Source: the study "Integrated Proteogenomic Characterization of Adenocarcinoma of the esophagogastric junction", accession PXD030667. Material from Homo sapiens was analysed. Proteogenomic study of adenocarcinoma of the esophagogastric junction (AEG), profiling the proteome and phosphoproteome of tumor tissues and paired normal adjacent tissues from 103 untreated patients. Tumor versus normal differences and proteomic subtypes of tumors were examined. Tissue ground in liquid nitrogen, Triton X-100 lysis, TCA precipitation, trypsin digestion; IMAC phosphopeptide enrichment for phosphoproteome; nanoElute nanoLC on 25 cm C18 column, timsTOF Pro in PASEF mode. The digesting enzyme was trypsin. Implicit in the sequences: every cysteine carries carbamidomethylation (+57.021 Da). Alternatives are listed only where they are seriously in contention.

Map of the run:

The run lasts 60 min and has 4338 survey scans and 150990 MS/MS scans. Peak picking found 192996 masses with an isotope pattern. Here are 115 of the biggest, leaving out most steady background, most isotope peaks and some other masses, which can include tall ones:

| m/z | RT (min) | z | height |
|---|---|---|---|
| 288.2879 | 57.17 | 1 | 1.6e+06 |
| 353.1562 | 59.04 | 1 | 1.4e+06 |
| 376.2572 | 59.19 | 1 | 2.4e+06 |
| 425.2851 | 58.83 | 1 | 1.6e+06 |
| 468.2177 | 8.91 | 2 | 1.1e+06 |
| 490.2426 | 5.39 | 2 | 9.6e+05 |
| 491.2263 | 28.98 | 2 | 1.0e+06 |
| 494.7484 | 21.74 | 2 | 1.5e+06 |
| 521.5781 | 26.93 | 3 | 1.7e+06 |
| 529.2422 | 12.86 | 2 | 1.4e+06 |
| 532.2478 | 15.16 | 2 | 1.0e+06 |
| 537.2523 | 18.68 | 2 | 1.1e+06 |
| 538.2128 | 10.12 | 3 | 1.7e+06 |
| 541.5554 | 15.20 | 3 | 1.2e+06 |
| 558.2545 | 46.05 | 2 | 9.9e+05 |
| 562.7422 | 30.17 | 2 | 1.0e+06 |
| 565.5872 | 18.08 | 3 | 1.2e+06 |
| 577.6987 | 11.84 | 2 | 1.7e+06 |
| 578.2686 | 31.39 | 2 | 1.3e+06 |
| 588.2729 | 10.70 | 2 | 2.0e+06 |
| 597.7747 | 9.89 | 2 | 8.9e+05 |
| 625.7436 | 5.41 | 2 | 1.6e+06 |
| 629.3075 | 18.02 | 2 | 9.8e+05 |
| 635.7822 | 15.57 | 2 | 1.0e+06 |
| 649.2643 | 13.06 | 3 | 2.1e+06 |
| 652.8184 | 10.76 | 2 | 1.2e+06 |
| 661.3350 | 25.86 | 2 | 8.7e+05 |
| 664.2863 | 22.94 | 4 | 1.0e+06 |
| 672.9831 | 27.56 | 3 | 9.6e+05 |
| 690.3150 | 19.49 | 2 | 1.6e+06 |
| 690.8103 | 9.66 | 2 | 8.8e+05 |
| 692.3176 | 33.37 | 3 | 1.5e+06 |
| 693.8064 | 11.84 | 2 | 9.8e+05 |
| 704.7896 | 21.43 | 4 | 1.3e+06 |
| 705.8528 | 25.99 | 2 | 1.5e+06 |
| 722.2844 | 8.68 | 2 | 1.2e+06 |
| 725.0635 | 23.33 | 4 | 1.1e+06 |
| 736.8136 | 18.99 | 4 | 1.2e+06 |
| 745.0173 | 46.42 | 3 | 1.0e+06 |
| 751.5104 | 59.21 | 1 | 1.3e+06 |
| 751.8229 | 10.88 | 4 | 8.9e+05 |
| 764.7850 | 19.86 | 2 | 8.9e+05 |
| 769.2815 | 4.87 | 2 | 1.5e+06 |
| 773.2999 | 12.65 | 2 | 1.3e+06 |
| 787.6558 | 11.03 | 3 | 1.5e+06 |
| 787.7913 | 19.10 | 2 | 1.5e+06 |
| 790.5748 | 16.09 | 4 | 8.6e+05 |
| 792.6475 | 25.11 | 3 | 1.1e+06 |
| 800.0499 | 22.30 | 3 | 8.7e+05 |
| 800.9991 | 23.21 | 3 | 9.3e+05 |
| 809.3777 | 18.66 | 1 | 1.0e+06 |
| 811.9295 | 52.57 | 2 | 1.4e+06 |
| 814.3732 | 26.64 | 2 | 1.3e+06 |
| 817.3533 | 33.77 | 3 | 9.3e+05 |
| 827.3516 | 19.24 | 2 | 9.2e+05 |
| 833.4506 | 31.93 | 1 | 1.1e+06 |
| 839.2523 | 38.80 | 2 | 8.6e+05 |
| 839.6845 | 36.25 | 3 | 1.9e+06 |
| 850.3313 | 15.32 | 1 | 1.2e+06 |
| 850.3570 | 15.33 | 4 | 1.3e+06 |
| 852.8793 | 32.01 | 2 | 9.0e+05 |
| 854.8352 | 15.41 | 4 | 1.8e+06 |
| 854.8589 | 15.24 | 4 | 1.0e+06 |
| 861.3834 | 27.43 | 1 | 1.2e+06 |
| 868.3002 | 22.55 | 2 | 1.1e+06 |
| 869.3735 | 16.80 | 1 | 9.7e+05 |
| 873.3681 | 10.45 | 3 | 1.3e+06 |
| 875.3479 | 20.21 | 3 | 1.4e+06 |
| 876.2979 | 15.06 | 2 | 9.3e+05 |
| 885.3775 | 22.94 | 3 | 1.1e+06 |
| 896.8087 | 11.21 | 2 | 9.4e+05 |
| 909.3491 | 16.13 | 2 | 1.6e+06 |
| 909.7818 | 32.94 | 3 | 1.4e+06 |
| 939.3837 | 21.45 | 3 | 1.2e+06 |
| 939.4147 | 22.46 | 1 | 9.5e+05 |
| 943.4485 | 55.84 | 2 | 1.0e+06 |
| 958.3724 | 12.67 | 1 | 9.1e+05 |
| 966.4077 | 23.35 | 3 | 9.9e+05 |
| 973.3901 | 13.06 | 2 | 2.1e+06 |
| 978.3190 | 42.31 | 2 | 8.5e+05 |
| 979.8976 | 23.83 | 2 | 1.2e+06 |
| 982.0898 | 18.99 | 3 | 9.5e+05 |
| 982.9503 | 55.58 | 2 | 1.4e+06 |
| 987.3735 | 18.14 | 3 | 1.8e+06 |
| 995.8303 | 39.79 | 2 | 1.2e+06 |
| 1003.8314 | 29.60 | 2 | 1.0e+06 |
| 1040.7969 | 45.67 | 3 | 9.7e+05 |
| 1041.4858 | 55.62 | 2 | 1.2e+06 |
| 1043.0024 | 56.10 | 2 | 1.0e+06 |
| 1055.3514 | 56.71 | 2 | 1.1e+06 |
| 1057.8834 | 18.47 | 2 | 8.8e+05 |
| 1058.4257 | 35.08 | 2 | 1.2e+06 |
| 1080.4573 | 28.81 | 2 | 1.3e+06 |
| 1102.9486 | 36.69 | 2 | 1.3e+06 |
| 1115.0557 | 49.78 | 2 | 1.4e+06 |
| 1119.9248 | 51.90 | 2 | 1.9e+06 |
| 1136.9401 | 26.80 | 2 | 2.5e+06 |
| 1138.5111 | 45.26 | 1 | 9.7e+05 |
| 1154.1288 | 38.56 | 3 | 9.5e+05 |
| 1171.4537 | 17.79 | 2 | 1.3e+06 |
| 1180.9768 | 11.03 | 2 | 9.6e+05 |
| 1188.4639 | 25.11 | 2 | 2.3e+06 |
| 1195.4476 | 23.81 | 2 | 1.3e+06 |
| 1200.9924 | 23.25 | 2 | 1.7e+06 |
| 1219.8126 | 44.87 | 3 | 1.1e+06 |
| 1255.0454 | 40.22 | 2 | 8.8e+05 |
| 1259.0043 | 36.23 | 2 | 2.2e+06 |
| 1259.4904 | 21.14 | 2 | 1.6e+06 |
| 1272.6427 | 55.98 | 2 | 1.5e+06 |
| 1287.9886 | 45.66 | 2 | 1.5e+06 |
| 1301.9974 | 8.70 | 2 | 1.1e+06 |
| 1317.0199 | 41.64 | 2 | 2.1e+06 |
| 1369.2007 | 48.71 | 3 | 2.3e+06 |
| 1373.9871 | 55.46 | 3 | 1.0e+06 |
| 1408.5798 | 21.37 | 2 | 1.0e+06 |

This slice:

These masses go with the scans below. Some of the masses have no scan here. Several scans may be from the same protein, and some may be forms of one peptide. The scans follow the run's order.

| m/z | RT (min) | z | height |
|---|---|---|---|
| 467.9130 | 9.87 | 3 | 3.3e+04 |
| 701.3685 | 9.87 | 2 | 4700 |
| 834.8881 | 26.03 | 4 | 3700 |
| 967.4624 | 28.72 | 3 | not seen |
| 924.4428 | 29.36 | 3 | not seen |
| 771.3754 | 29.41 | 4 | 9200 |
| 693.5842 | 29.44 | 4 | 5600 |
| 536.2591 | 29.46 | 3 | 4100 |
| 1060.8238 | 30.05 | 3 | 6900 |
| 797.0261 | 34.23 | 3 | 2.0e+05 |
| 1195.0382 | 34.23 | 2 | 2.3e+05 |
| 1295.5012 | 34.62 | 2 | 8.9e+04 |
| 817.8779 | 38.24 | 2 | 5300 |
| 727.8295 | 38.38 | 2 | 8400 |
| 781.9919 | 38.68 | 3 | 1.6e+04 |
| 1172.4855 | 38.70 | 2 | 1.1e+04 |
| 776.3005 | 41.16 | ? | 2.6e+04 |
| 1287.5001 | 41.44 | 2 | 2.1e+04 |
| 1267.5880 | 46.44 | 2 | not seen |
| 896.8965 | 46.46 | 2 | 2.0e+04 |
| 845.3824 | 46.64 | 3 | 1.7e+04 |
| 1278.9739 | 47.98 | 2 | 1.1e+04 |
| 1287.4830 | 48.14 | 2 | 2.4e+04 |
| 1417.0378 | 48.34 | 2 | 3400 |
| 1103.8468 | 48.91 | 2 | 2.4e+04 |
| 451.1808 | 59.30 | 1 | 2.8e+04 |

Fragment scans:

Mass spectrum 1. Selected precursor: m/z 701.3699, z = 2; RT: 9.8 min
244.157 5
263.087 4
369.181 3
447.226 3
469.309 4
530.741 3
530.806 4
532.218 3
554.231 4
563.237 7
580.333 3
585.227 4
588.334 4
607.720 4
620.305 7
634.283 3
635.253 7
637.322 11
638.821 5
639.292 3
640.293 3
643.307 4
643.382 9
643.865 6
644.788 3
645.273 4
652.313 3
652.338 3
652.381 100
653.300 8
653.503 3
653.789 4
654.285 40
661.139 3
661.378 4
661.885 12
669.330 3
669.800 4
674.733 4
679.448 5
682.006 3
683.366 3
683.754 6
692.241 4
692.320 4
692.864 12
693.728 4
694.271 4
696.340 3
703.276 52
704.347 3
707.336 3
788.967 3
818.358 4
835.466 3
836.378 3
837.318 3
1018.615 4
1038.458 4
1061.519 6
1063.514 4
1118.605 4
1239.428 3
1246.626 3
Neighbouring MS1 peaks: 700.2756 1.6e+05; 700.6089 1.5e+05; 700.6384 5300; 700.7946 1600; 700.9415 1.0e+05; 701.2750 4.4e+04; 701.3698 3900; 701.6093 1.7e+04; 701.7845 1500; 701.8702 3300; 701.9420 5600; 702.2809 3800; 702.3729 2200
Call: RES[+79.9663]GGRPIKPPK (prob. 90%)
Interpreted peaks:
469.309: y4
679.448: y6
1061.519: b9
1018.615: y10-H3PO4
835.466: b8-H3PO4
530.806: b10-H3PO4^2+
652.381: parent-H3PO4^2+
692.864: parent-NH3^2+

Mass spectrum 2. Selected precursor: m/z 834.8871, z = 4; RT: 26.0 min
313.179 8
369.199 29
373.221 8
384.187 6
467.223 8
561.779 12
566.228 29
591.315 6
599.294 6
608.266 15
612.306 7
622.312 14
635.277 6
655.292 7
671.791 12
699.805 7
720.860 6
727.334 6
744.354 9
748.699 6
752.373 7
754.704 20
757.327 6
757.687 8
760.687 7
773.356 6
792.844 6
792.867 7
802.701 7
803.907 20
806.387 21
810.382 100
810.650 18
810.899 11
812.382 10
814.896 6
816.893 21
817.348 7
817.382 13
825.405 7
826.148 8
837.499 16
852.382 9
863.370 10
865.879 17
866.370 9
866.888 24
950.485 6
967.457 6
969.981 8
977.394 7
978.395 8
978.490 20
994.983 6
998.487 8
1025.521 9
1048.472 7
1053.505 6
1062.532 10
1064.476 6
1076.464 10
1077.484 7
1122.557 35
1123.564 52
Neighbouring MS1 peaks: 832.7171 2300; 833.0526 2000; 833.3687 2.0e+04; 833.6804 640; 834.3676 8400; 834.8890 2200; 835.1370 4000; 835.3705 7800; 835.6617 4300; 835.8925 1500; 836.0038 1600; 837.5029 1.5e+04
Call: RS[+79.9663]LEPAENVHGAGGGAFPASQTPSKPASADGHR (prob. 90%)
Interpreted peaks:
369.199: y3
810.382: y8
1025.521: y10
1122.557: y11
561.779: y11^2+
612.306: y12^2+
803.907: y16^2+
969.981: y20^2+
998.487: y21^2+
1062.532: y23^2+
825.405: y26^3+
967.457: y30^3+
566.228: b4
863.370: b7
977.394: b8
1076.464: b9
699.805: b13^2+
865.879: b17^2+
1053.505: y23-H2O^2+
978.490: b9-H3PO4
622.312: b12-H3PO4^2+
816.893: b17-H3PO4^2+
1048.472: b21-H2O^2+
384.187: int. PASQ
978.395: b8 isotope

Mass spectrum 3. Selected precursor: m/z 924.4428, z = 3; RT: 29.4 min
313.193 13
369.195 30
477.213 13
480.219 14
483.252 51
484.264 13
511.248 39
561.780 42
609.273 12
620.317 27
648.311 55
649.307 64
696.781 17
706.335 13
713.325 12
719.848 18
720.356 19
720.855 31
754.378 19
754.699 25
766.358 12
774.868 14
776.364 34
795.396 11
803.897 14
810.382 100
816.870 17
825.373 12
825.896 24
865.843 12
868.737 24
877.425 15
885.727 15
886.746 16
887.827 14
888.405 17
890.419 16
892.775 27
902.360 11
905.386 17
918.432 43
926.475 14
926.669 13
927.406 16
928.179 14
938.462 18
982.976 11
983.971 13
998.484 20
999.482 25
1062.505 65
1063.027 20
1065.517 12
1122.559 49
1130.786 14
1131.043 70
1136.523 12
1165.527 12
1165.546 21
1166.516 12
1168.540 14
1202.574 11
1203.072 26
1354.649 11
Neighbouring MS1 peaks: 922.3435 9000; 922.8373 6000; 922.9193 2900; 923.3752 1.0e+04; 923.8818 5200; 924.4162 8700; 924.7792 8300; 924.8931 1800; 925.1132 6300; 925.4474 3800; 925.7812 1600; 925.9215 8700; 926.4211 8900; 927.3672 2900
Against scan 2, the neutral mass is about 565.21 Da lighter. Shared peaks include scan 2's y3, y8, y11, y11^2+, y16^2+ and y21^2+. Shifted by that mass: that scan's b9 to 511.248 (b5 here).
Call: PAENVHGAGGGAFPASQTPSKPASADGHR (prob. 99%)
Interpreted peaks:
369.195: y3
713.325: y7
810.382: y8
938.462: y9
1122.559: y11
561.780: y11^2+
719.848: y14^2+
803.897: y16^2+
877.425: y17^2+
998.484: y21^2+
1062.505: y23^2+
1131.043: y24^2+
511.248: b5
648.311: b6
776.364: b8
890.419: b10
1165.546: b13
774.868: b17^2+
825.373: b18^2+
1065.517: b23^2+
795.396: y16-NH3^2+
766.358: b17-NH3^2+
816.870: b18-NH3^2+
483.252: a5
918.432: parent-H2O^3+
480.219: int. ENVH
720.356: y14^2+ isotope
720.855: y14^2+ 2nd isotope

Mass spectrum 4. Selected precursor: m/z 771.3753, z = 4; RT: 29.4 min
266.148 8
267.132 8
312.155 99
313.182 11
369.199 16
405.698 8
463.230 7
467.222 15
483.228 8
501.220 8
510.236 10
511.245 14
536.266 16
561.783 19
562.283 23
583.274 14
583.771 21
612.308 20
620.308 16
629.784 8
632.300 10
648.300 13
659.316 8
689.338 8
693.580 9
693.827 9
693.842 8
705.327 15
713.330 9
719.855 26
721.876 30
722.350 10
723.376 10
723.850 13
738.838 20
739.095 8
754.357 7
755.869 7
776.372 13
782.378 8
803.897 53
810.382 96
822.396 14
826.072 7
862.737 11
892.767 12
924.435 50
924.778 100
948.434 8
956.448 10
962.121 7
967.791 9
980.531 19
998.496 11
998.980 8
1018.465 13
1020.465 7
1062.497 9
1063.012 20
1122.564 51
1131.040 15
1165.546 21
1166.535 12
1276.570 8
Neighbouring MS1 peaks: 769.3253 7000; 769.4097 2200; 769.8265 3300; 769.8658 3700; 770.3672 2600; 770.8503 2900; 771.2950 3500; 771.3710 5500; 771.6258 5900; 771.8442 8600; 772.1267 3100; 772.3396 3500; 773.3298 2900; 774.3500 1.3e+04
Call: S[-18.0106]LEPAENVHGAGGGAFPASQTPSKPASADGHR (prob. 30%) or SLE[-18.0106]PAENVHGAGGGAFPASQTPSKPASADGHR (prob. 5%)
Interpreted peaks, assuming the first:
369.199: y3
713.330: y7
810.382: y8
405.698: y8^2+
1122.564: y11
561.783: y11^2+
612.308: y12^2+
719.855: y14^2+
803.897: y16^2+
536.266: y16^3+
1062.497: y23^2+
1131.040: y24^2+
754.357: y24^3+
693.580: y29^4+
312.155: b3
822.396: b8
629.784: b14^2+
738.838: b16^2+
924.435: b30^3+
705.327: b7-H2O
1020.465: b22-H2O^2+
562.283: y11^2+ isotope
693.827: y29^4+ isotope

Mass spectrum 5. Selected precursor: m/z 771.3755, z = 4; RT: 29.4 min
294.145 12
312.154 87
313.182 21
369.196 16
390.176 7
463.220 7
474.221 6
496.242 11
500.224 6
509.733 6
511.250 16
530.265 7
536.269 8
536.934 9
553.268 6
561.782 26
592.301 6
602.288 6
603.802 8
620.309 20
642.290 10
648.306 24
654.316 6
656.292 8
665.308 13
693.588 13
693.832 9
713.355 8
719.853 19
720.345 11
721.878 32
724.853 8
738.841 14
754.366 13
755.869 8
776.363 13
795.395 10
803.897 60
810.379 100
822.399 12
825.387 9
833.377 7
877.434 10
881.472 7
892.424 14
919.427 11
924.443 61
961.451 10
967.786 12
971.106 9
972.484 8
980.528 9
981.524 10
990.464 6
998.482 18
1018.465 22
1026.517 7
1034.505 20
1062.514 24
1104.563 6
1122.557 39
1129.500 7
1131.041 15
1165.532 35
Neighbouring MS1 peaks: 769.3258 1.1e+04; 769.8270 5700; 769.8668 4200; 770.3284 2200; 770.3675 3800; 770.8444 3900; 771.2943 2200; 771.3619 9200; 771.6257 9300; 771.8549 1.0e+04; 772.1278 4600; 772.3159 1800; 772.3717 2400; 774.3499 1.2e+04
Call: S[-18.0106]LEPAENVHGAGGGAFPASQTPSKPASADGHR (prob. 35%) or SLE[-18.0106]PAENVHGAGGGAFPASQTPSKPASADGHR (prob. 5%)
Interpreted peaks, assuming the first:
369.196: y3
642.290: y6
810.379: y8
1122.557: y11
561.782: y11^2+
719.853: y14^2+
803.897: y16^2+
536.269: y16^3+
877.434: y17^2+
998.482: y21^2+
1062.514: y23^2+
1131.041: y24^2+
754.366: y24^3+
825.387: y26^3+
693.588: y29^4+
312.154: b3
822.399: b8
665.308: b15^2+
738.841: b16^2+
924.443: b30^3+
1104.563: y11-H2O
553.268: y11-NH3^2+
603.802: y12-NH3^2+
795.395: y16-NH3^2+
961.451: y20-NH3^2+
294.145: b3-H2O
500.224: b10-NH3^2+
511.250: int. PAENV
648.306: int. PAENVH

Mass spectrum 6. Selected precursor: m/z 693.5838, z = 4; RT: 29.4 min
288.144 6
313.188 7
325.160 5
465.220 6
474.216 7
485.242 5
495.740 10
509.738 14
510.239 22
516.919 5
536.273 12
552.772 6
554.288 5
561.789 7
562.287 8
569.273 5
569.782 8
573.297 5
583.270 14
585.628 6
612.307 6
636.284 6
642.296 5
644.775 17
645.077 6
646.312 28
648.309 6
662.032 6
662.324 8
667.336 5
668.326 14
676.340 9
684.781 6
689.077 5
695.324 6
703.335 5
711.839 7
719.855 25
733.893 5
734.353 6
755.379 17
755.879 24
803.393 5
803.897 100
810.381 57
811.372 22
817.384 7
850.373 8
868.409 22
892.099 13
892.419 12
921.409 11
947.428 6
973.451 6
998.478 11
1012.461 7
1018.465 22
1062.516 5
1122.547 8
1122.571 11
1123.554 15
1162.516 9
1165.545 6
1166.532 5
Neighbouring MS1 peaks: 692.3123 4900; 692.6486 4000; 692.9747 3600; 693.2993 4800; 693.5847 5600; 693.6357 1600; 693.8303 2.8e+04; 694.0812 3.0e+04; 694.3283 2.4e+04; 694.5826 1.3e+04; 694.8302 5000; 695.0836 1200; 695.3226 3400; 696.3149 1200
Same neutral mass as scan 3, at another charge and at about the same time. Recurring here: that scan's b13, y8, y11, y11^2+, y14^2+, y16^2+, y21^2+ and y23^2+.
Call: PAENVHGAGGGAFPASQTPSKPASADGHR (prob. 99%)
Interpreted peaks:
642.296: y6
810.381: y8
1122.571: y11
561.789: y11^2+
612.307: y12^2+
676.340: y13^2+
719.855: y14^2+
755.379: y15^2+
803.897: y16^2+
536.273: y16^3+
998.478: y21^2+
1062.516: y23^2+
868.409: y27^3+
892.099: y28^3+
648.309: b6
947.428: b11
474.216: b11^2+
1018.465: b12
509.738: b12^2+
1165.545: b13
583.270: b13^2+
695.324: y7-H2O
552.772: y11-H2O^2+
667.336: y13-H2O^2+
1122.547: y24-NH3^2+
465.220: b11-H2O^2+
689.077: parent-H2O^4+
313.188: int. PSK
562.287: y11^2+ isotope
755.879: y15^2+ isotope

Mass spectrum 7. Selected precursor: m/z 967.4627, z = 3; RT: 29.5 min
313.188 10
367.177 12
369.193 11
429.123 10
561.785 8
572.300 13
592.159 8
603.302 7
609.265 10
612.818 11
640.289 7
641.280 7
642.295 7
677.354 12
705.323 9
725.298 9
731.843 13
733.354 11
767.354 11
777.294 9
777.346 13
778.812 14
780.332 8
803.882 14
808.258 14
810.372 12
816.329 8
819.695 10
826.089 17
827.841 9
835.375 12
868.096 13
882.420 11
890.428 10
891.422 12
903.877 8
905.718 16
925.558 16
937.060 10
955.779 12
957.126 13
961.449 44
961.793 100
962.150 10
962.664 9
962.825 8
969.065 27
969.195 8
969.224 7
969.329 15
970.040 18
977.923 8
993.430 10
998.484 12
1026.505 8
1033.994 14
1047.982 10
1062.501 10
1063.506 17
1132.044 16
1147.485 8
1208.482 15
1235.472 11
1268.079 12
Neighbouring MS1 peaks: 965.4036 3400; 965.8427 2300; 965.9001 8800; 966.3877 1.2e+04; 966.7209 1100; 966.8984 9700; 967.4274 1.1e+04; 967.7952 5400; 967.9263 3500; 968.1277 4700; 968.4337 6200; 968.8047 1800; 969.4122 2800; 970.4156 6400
Relative to scan 3, this peptide measures about 129.06 Da heavier. The peaks in common include that scan's y3, y8, y11^2+, y16^2+, y21^2+ and y23^2+.
Call: EPAENVHGAGGGAFPASQTPSKPASADGHR (prob. 90%)
Interpreted peaks:
369.193: y3
642.295: y6
810.372: y8
561.785: y11^2+
803.882: y16^2+
998.484: y21^2+
1033.994: y22^2+
1062.501: y23^2+
640.289: b6
777.346: b7
1147.485: b13
731.843: b16^2+
603.302: y12-H2O^2+
961.449: parent-H2O^3+
961.793: parent-NH3^3+

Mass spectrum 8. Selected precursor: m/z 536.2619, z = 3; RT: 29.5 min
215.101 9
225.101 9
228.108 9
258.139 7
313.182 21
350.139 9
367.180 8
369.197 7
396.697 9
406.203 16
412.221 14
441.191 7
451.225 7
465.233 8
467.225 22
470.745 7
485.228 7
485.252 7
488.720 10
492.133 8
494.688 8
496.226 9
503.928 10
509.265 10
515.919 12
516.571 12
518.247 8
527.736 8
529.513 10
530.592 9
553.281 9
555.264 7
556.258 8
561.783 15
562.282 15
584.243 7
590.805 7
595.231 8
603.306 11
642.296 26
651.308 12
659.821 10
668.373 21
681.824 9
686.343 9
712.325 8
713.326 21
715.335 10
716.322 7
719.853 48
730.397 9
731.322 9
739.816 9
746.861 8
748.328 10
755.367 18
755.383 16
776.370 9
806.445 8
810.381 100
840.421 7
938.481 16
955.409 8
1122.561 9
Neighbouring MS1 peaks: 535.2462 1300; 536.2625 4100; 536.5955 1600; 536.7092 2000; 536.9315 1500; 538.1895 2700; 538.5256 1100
Against scan 6, the neutral mass is about 1164.54 Da lighter. The two peak together, so the shorter may have broken off the longer in the ion source. Shared peaks include that scan's y6, y8, y11, y11^2+, y14^2+ and y15^2+.
Call: PASQTPSKPASADGHR (prob. 99%)
Interpreted peaks:
369.197: y3
555.264: y5
642.296: y6
713.326: y7
810.381: y8
938.481: y9
1122.561: y11
561.783: y11^2+
451.225: y13^3+
719.853: y14^2+
755.367: y15^2+
485.228: b5
562.282: b12^2+
396.697: y8-H2O^2+
603.306: y12-H2O^2+
746.861: y15-NH3^2+
467.225: b5-H2O
651.308: b7-H2O
553.281: b12-H2O^2+
530.592: parent-NH3^3+

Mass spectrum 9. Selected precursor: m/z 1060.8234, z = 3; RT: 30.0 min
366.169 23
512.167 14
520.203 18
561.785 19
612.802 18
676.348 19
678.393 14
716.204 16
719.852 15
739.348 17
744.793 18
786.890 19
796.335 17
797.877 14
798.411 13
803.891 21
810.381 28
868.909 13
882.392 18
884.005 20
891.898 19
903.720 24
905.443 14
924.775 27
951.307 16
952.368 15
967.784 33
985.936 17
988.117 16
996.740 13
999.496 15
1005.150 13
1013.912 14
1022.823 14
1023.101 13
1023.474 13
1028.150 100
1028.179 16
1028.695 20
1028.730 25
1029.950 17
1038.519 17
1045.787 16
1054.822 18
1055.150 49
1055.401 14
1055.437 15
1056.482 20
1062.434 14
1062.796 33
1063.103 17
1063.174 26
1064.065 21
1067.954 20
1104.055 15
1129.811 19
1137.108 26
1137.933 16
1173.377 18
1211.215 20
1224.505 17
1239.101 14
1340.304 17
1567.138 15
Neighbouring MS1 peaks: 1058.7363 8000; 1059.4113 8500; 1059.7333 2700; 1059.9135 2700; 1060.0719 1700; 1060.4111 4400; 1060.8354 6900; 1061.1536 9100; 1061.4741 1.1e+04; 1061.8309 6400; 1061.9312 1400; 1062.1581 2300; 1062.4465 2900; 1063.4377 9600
Relative to scan 2, the neutral mass is about 156.07 Da lighter. Shared peaks include that scan's y8, y11^2+ and y16^2+.
Call: S[+79.9663]LEPAENVHGAGGGAFPASQTPSKPASADGHR (prob. 55%)
Interpreted peaks:
810.381: y8
561.785: y11^2+
676.348: y13^2+
719.852: y14^2+
803.891: y16^2+
1005.150: y31^3+
1029.950: b21^2+
868.909: y17-NH3^2+
1224.505: b12-H2O
1028.150: parent-H3PO4^3+
1054.822: parent-H2O^3+
1055.150: parent-NH3^3+

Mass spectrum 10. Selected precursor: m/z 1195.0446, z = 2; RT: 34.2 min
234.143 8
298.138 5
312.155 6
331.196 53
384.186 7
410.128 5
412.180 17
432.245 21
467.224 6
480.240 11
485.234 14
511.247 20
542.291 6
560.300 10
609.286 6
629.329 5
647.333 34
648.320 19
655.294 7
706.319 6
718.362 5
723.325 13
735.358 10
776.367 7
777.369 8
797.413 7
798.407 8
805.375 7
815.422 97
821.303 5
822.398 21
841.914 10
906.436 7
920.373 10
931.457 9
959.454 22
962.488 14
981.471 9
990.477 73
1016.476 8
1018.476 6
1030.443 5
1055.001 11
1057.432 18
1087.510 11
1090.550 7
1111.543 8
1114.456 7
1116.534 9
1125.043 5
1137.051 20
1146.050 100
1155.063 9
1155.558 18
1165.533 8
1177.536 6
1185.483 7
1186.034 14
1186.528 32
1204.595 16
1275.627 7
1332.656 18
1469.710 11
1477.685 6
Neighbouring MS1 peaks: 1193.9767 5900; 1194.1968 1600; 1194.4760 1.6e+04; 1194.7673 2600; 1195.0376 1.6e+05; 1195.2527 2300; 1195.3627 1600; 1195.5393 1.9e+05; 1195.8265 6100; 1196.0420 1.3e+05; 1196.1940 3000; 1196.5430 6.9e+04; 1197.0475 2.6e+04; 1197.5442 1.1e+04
Call: S[+79.9663]LEPAENVHGAGGGAFPASQTPSK (prob. 99%)
Interpreted peaks:
234.143: y2
331.196: y3
432.245: y4
560.300: y5
647.333: y6
718.362: y7
815.422: y8
962.488: y9
1090.550: y11
1204.595: y13
1275.627: y14
1332.656: y15
1469.710: y16
735.358: y16^2+
841.914: y18^2+
906.436: y19^2+
990.477: y21^2+
1055.001: y22^2+
1111.543: y23^2+
410.128: b3
821.303: b7
920.373: b8
1057.432: b9
1114.456: b10
1185.483: b11
542.291: y5-H2O
629.329: y6-H2O
797.413: y8-H2O
981.471: y21-H2O^2+
312.155: b3-H3PO4
480.240: b5-H3PO4
609.286: b6-H3PO4
723.325: b7-H3PO4
822.398: b8-H3PO4
959.454: b9-H3PO4
1016.476: b10-H3PO4
1087.510: b11-H3PO4
1146.050: parent-H3PO4^2+
1186.034: parent-H2O^2+
1186.528: parent-NH3^2+
298.138: int. EPA
384.186: int. PASQ
412.180: int. PAEN
485.234: int. PASQT
511.247: int. PAENV

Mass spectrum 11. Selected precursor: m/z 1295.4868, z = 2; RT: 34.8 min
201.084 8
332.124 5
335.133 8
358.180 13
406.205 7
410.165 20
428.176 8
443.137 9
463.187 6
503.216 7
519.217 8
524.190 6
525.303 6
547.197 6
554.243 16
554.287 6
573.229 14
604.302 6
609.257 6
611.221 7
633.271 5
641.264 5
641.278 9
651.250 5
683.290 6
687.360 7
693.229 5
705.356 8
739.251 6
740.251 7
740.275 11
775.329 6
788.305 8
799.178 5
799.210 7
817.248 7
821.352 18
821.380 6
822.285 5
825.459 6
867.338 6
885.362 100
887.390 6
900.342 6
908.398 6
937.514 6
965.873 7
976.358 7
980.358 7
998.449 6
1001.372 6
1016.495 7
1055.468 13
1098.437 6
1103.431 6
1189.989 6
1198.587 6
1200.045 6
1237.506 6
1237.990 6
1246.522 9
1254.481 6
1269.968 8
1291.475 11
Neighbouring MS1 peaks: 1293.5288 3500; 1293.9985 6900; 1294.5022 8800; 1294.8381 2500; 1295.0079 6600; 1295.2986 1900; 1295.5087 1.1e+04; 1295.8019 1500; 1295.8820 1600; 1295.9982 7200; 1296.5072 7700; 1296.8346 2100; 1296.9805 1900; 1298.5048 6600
Call: QASASYDS[+79.9663]EEEEEGLPM[+15.9949]SYDEK (prob. 45%) or QASASY[+79.9663]DSEEEEEGLPM[+15.9949]SYDEK (prob. 35%) or QASAS[+79.9663]YDSEEEEEGLPM[+15.9949]SYDEK (prob. 10%)
Interpreted peaks, assuming the first:
554.243: y4
641.278: y5
788.305: y6
885.362: y7
998.449: y8
1055.468: y9
1103.431: y19-H3PO4^2+
428.176: b5-NH3
332.124: int. PM[+15.9949]S
358.180: int. LPM[+15.9949]

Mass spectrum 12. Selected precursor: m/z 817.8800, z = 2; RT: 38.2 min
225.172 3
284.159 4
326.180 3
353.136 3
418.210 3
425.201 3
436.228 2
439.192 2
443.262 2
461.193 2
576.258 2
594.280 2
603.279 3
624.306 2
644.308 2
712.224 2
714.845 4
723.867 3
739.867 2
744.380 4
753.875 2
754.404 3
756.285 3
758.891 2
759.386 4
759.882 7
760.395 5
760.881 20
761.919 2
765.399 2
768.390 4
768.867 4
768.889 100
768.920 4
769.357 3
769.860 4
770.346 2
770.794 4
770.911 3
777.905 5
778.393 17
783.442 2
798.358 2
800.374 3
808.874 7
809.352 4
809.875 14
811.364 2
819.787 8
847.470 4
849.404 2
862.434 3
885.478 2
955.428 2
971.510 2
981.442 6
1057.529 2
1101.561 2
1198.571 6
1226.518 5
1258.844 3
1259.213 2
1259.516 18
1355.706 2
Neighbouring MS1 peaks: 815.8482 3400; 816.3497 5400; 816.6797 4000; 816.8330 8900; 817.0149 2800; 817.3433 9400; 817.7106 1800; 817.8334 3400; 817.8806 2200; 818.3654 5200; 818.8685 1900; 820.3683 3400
Call: RLS[+79.9663]GVSSVDSAFSSR (prob. 50%)
Interpreted peaks:
769.357: y7
1198.571: y12
981.442: b9
576.258: b5-NH3
425.201: b8-NH3^2+
768.889: parent-H3PO4^2+
808.874: parent-H2O^2+
809.352: parent-NH3^2+

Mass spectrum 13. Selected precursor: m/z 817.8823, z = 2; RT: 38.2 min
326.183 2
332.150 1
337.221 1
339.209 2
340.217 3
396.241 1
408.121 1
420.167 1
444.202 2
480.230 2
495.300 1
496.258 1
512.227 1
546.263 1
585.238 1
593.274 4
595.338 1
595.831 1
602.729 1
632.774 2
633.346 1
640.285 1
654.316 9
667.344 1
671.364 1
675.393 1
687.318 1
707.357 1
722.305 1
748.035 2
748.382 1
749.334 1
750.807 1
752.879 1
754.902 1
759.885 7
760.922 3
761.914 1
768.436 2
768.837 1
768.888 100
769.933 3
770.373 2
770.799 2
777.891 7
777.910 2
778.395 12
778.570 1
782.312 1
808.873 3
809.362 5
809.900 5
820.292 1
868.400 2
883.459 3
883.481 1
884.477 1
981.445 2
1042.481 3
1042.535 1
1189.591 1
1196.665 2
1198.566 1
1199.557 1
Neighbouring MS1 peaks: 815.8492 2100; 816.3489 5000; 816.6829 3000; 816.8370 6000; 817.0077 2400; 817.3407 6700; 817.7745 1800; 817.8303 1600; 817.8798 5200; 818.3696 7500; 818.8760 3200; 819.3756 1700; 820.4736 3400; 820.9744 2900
Call: RLS[+79.9663]GVSSVDSAFSSR (prob. 99%)
Interpreted peaks:
496.258: y4
654.316: y6
868.400: y8
1042.481: y10
1198.566: y12
593.274: b5
981.445: b9
687.318: b13^2+
332.150: y3-NH3
339.209: b3-H3PO4
420.167: b3-NH3
396.241: b4-H3PO4
495.300: b5-H3PO4
749.334: b7-H2O
768.436: b8-H3PO4
883.459: b9-H3PO4
722.305: b14-NH3^2+
768.888: parent-H3PO4^2+
808.873: parent-H2O^2+
809.362: parent-NH3^2+

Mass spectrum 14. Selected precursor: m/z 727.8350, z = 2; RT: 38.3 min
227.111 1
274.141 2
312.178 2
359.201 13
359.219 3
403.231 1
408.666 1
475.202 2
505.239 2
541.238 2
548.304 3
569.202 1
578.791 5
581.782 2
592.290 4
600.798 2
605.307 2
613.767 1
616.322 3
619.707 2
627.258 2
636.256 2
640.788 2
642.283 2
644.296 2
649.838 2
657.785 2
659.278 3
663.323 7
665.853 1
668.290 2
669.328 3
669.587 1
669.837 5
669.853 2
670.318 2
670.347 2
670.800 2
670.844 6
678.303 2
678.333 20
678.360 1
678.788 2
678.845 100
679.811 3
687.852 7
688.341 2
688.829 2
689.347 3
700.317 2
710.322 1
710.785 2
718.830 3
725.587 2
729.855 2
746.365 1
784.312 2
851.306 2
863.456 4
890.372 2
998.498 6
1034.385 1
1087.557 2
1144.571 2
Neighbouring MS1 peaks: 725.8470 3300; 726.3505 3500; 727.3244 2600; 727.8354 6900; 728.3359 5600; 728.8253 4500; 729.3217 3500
Call: RPFFPFHS[+79.9663]PSR (prob. 90%)
Interpreted peaks:
359.201: y3
548.304: b4
640.788: b10^2+
890.372: y7-NH3
600.798: y10-H3PO4^2+
998.498: b8-H3PO4
678.845: parent-H3PO4^2+
718.830: parent-H2O^2+

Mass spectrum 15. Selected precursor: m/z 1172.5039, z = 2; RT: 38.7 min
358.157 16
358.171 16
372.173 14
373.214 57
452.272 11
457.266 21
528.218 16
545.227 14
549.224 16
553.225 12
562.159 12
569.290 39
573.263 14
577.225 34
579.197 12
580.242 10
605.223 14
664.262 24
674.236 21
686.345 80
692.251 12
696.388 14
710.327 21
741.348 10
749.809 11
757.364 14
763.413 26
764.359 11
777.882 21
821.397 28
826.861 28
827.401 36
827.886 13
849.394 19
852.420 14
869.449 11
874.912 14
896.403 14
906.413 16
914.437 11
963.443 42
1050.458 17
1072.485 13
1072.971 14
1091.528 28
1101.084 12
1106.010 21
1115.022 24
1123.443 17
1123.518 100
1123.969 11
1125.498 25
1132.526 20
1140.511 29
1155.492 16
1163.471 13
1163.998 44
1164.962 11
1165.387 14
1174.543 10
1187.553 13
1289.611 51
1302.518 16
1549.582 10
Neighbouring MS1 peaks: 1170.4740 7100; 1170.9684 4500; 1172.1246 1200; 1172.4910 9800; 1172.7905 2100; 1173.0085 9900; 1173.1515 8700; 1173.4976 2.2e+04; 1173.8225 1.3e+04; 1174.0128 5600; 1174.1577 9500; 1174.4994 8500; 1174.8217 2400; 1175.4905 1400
Call: SCDELSPVS[+79.9663]PTQGGYPSEPTR (prob. 90%)
Interpreted peaks:
373.214: y3
686.345: y6
849.394: y7
906.413: y8
963.443: y9
1091.528: y10
1289.611: y12
826.861: y15^2+
605.223: b5
692.251: b6
1174.543: y11-H2O
777.882: y15-H3PO4^2+
821.397: y16-H3PO4^2+
674.236: b6-H2O
1155.492: b11-H3PO4
577.225: a5
1123.518: parent-H3PO4^2+
1163.471: parent-H2O^2+
1163.998: parent-NH3^2+
358.157: int. DEL

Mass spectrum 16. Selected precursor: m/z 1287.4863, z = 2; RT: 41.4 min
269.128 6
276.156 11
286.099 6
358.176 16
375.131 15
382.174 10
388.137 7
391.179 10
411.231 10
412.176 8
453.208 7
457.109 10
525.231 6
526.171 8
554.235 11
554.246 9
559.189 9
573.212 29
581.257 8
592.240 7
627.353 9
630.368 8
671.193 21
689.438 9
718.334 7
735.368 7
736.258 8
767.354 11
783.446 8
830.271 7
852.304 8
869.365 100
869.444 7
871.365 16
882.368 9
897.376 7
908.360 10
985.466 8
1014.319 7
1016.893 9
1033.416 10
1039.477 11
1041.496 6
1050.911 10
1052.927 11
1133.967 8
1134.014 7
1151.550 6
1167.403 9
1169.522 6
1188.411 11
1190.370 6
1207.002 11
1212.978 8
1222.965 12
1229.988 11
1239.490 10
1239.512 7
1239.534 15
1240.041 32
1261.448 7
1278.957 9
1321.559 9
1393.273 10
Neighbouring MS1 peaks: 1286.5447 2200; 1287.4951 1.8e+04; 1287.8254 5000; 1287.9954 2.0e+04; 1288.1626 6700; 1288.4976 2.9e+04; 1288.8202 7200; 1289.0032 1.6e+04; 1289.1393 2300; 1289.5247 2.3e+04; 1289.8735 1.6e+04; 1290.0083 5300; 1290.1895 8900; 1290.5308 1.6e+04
Call: QASASY[+79.9663]DSEEEEEGLPMSYDEK (prob. 45%) or QASAS[+79.9663]YDSEEEEEGLPMSYDEK (prob. 25%) or QASASYDS[+79.9663]EEEEEGLPMSYDEK (prob. 15%) or QAS[+79.9663]ASYDSEEEEEGLPMSYDEK (prob. 5%)
Interpreted peaks, assuming the first:
276.156: y2
391.179: y3
554.246: y4
869.365: y7
1039.477: y9
358.176: b4
269.128: b3-H2O
1278.957: parent-NH3^2+
388.137: int. EEE

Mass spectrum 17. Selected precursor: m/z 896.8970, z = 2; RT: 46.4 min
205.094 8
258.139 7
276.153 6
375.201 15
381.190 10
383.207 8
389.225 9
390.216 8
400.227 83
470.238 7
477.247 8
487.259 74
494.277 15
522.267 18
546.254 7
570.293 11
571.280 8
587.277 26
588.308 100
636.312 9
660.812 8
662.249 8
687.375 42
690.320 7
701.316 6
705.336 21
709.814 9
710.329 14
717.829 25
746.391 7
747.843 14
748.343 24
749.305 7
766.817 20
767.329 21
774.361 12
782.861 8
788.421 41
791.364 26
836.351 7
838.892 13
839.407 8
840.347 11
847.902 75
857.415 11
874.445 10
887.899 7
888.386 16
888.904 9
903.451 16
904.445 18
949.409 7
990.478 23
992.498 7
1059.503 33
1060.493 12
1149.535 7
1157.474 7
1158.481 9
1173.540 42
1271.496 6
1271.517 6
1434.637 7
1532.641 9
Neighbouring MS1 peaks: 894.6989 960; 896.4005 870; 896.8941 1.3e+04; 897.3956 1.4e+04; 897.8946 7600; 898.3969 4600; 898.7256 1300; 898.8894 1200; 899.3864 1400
Call: LFGGFNS[+79.9663]SDTVTSPQR (prob. 99%)
Interpreted peaks:
400.227: y3
487.259: y4
588.308: y5
687.375: y6
788.421: y7
903.451: y8
990.478: y9
1157.474: y10
1271.517: y11
1532.641: y14
766.817: y14^2+
840.347: y15^2+
375.201: b4
522.267: b5
636.312: b6
383.207: y3-NH3
470.238: y4-NH3
570.293: y5-H2O
571.280: y5-NH3
1059.503: y10-H3PO4
1173.540: y11-H3PO4
587.277: y11-H3PO4^2+
660.812: y12-H3PO4^2+
1434.637: y14-H3PO4
717.829: y14-H3PO4^2+
791.364: y15-H3PO4^2+
705.336: b7-H3PO4
494.277: a5
847.902: parent-H3PO4^2+
887.899: parent-H2O^2+
888.386: parent-NH3^2+
205.094: int. FG
1158.481: y10 isotope

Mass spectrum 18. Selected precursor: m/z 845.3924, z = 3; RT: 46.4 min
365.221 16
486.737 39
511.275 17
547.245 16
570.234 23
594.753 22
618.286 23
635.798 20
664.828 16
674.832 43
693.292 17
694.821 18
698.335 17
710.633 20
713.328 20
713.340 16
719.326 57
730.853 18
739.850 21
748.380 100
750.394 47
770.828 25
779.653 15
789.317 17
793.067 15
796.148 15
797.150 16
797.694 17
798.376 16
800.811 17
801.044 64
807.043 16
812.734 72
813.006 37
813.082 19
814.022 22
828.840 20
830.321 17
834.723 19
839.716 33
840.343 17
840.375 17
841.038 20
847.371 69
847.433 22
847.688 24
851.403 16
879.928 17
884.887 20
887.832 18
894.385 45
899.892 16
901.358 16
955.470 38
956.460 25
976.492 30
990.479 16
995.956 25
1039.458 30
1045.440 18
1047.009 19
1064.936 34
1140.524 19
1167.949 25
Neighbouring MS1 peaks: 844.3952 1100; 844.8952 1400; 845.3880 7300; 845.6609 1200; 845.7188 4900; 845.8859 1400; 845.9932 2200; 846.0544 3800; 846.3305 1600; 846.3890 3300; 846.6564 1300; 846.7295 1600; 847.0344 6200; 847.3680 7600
Call: GSLS[+79.9663]LSFEREPSTSDLGTTDVQK (prob. 35%) or GSLSLS[+79.9663]FEREPSTSDLGTTDVQK (prob. 15%) or GS[+79.9663]LSLSFEREPSTSDLGTTDVQK (prob. 10%)
Interpreted peaks, assuming the first:
748.380: y7
976.492: y9
674.832: y13^2+
955.470: y17^2+
901.358: b8
1047.009: y19-NH3^2+
1039.458: b9-H2O
730.853: b14-H3PO4^2+
770.828: b14-H2O^2+
828.840: b15-NH3^2+
884.887: b16-H2O^2+
812.734: parent-H3PO4^3+
839.716: parent-NH3^3+

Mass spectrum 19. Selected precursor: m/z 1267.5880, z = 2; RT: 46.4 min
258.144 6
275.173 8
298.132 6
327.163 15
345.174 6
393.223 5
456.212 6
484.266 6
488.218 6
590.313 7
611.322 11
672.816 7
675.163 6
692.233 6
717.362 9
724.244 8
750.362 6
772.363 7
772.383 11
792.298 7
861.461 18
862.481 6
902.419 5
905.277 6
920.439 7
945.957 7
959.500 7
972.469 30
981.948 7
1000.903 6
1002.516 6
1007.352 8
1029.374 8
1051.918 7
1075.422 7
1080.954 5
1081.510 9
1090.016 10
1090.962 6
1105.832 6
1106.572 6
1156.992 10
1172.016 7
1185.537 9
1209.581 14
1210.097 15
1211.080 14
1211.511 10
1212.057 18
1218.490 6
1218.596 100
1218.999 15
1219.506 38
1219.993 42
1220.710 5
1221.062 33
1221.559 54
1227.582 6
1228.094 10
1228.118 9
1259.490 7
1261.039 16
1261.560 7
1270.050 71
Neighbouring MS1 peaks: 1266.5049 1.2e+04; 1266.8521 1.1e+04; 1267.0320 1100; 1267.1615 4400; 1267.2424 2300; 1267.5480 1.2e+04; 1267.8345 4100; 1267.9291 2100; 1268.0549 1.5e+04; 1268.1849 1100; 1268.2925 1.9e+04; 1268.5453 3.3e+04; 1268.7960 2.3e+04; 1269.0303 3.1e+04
Call: GSLSLS[+79.9663]FEREPSTSDLGTTDVQK (prob. 35%) or GSLSLSFEREPSTS[+79.9663]DLGTTDVQK (prob. 25%) or GSLSLSFEREPS[+79.9663]TSDLGTTDVQK (prob. 15%) or GSLS[+79.9663]LSFEREPSTSDLGTTDVQK (prob. 10%)
Interpreted peaks, assuming the first:
275.173: y2
590.313: y5
861.461: y8
258.144: b3
345.174: b4
1080.954: b20^2+
1090.016: y20-H3PO4^2+
327.163: b4-H2O
959.500: b9-H3PO4
1081.510: b21-H3PO4^2+
1185.537: b22-H2O^2+
1218.596: parent-H3PO4^2+

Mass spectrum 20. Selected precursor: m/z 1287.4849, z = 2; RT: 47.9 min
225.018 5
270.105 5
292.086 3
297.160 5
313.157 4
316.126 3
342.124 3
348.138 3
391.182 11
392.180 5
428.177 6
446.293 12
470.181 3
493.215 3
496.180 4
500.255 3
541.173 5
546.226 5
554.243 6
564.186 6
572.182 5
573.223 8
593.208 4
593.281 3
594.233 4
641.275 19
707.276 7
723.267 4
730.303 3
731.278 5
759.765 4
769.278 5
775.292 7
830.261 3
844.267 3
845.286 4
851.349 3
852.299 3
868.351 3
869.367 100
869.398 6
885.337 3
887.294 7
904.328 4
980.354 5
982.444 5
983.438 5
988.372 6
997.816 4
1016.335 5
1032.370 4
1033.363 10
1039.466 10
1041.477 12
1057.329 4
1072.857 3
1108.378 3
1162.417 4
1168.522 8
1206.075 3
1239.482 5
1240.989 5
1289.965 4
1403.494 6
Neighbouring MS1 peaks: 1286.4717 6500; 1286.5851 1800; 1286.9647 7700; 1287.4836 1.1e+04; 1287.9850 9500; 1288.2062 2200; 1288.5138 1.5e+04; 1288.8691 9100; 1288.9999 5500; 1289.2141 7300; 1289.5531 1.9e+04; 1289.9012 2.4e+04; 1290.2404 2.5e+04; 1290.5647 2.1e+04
Call: QASASYDS[+79.9663]EEEEEGLPMSYDEK (prob. 50%) or QASASY[+79.9663]DSEEEEEGLPMSYDEK (prob. 35%)
Interpreted peaks, assuming the first:
391.182: y3
554.243: y4
641.275: y5
869.367: y7
982.444: y8
1039.466: y9
1168.522: y10
851.349: y7-H2O
270.105: b3-NH3
428.177: b5-NH3
723.267: int. PMSYDE

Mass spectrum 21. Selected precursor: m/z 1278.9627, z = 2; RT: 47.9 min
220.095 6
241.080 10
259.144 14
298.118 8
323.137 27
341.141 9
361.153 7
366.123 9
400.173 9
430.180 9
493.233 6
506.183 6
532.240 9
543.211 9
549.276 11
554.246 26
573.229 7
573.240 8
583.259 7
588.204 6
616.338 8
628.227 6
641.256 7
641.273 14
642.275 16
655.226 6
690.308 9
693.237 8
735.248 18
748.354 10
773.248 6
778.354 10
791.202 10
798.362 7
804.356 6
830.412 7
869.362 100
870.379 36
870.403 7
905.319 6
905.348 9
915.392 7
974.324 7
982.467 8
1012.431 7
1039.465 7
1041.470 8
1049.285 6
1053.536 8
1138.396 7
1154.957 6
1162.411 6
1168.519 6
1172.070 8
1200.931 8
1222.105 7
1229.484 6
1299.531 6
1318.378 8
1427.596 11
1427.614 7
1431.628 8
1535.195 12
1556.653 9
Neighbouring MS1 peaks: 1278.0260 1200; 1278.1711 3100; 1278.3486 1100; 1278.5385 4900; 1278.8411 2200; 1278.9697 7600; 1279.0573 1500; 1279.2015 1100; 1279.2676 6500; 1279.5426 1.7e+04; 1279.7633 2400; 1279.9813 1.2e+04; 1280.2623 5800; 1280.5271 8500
Call: [-17.0265]-QASAS[+79.9663]YDSEEEEEGLPMSYDEK (prob. 55%) or [-17.0265]-QASASYDS[+79.9663]EEEEEGLPMSYDEK (prob. 20%) or [-17.0265]-QAS[+79.9663]ASYDSEEEEEGLPMSYDEK (prob. 10%)
Interpreted peaks, assuming the first:
554.246: y4
641.273: y5
869.362: y7
982.467: y8
1039.465: y9
1168.519: y10
341.141: b4
323.137: b4-H2O
573.229: b6-H3PO4
1162.411: b11-H3PO4

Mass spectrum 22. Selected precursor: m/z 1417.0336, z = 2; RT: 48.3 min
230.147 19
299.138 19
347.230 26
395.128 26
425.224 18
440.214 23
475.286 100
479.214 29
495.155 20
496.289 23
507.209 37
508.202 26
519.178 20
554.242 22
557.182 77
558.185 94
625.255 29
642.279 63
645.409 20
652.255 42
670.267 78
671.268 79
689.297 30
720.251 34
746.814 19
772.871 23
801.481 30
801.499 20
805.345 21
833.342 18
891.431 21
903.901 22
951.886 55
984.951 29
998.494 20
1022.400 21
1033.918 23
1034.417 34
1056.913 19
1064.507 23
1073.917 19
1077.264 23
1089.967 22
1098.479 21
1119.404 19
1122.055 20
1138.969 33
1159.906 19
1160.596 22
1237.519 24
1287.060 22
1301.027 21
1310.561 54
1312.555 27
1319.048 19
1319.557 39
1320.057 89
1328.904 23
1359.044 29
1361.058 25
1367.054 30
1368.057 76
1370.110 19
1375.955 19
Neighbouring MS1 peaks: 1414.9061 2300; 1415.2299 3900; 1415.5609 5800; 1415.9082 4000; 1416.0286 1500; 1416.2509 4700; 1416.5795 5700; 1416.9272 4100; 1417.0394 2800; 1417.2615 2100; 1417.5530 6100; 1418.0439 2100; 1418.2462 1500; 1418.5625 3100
Call: YYDDIYFDS[+79.9663]DS[+79.9663]EDEDRAVQVTK (prob. 90%)
Interpreted peaks:
347.230: y3
475.286: y4
801.499: y7
1160.596: y10
1138.969: y18^2+
557.182: b4
670.267: b5
833.342: b6
230.147: y2-H2O
951.886: y16-H3PO4^2+
1073.917: y17-NH3^2+
1089.967: y18-H3PO4^2+
652.255: b5-H2O
299.138: a2
642.279: a5
805.345: a6
1368.057: parent-H3PO4^2+
507.209: int. YDDI

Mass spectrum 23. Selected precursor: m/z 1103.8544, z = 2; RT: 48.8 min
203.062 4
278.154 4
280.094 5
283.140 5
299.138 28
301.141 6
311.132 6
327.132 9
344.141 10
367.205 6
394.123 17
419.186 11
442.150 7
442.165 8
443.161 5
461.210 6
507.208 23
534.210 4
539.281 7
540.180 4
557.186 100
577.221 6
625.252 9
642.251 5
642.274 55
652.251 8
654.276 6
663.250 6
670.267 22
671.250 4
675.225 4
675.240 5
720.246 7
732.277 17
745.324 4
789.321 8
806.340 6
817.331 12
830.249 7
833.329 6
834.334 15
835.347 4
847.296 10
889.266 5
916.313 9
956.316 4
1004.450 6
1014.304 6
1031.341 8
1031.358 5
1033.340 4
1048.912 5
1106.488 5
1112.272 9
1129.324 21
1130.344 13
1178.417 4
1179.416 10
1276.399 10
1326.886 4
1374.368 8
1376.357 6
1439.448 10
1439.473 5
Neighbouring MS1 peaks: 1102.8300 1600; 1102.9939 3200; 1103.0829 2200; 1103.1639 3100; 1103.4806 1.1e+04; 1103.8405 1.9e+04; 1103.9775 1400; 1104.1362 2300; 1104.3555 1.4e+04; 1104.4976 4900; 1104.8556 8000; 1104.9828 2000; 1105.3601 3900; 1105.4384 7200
Relative to scan 22, this peptide measures about 626.36 Da lighter. The peaks in common include that scan's b4, b5 and b6.
Call: YYDDIYFDS[+79.9663]DS[+79.9663]EDEDR (prob. 99%)
Interpreted peaks:
419.186: y3
534.210: y4
663.250: y5
830.249: y6
1112.272: y8
1374.368: y10
327.132: b2
557.186: b4
670.267: b5
833.329: b6
732.277: y6-H3PO4
847.296: y7-H3PO4
1014.304: y8-H3PO4
1129.324: y9-H3PO4
1276.399: y10-H3PO4
1439.448: y11-H3PO4
652.251: b5-H2O
299.138: a2
642.274: a5
344.141: int. DDI
394.123: int. YDD
507.208: int. YDDI

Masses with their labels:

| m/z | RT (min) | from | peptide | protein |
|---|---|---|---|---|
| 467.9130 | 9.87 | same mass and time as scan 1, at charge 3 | RES[+79.9663]GGRPIKPPK | BRD3 |
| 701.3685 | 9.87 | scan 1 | RES[+79.9663]GGRPIKPPK | BRD3 |
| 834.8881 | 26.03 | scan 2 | RS[+79.9663]LEPAENVHGAGGGAFPASQTPSKPASADGHR | SRC |
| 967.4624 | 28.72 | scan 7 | EPAENVHGAGGGAFPASQTPSKPASADGHR | SRC |
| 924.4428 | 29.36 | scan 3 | PAENVHGAGGGAFPASQTPSKPASADGHR | SRC |
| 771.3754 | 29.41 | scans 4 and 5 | S[-18.0106]LEPAENVHGAGGGAFPASQTPSKPASADGHR (only a guess) | SRC, if the peptide is right |
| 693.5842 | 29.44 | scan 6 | PAENVHGAGGGAFPASQTPSKPASADGHR | SRC |
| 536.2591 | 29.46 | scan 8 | PASQTPSKPASADGHR | SRC |
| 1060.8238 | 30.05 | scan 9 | S[+79.9663]LEPAENVHGAGGGAFPASQTPSKPASADGHR (uncertain) | SRC, if the peptide is right |
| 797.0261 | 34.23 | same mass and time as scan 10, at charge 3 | S[+79.9663]LEPAENVHGAGGGAFPASQTPSK | SRC |
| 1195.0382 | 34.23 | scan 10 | S[+79.9663]LEPAENVHGAGGGAFPASQTPSK | SRC |
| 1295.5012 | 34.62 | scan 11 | QASASYDS[+79.9663]EEEEEGLPM[+15.9949]SYDEK (site uncertain) | BRD3 |
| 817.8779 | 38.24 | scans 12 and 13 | RLS[+79.9663]GVSSVDSAFSSR | RIPK4 |
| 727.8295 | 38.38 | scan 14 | RPFFPFHS[+79.9663]PSR | CRYAB |
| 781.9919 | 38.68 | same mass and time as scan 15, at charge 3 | SCDELSPVS[+79.9663]PTQGGYPSEPTR | TANC2 |
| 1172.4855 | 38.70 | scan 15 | SCDELSPVS[+79.9663]PTQGGYPSEPTR | TANC2 |
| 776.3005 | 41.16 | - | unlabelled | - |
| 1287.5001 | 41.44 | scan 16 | QASASY[+79.9663]DSEEEEEGLPMSYDEK (site uncertain) | BRD3 |
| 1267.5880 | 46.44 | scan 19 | GSLSLS[+79.9663]FEREPSTSDLGTTDVQK (only a guess) | RIPK4, if the peptide is right |
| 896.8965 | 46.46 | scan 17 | LFGGFNS[+79.9663]SDTVTSPQR | SRC |
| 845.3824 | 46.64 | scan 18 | GSLS[+79.9663]LSFEREPSTSDLGTTDVQK (only a guess) | RIPK4, if the peptide is right |
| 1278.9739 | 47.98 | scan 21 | [-17.0265]-QASAS[+79.9663]YDSEEEEEGLPMSYDEK (site uncertain) | BRD3 |
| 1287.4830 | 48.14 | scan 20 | QASASYDS[+79.9663]EEEEEGLPMSYDEK (site uncertain) | BRD3 |
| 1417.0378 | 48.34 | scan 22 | YYDDIYFDS[+79.9663]DS[+79.9663]EDEDRAVQVTK | EAPP |
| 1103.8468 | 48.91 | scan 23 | YYDDIYFDS[+79.9663]DS[+79.9663]EDEDR | EAPP |
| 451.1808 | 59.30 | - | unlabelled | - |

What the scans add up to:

- Scans 1, 11, 16, 20 and 21: 2 peptides of Bromodomain-containing protein 3 (BRD3, Q15059). These scans cover residues 279-290 and 556-577 of its 726 residues.
- Scans 2, 3, 6, 7, 8, 10 and 17: 6 peptides of Proto-oncogene tyrosine-protein kinase Src (SRC, P12931). These scans cover residues 16-48 and 63-78 of its 536 residues. Scans 4, 5 and 9 may belong here too.
- Scans 22 and 23: 2 peptides of E2F-associated phosphoprotein (EAPP, Q56P03). These scans cover residues 101-122 of its 285 residues.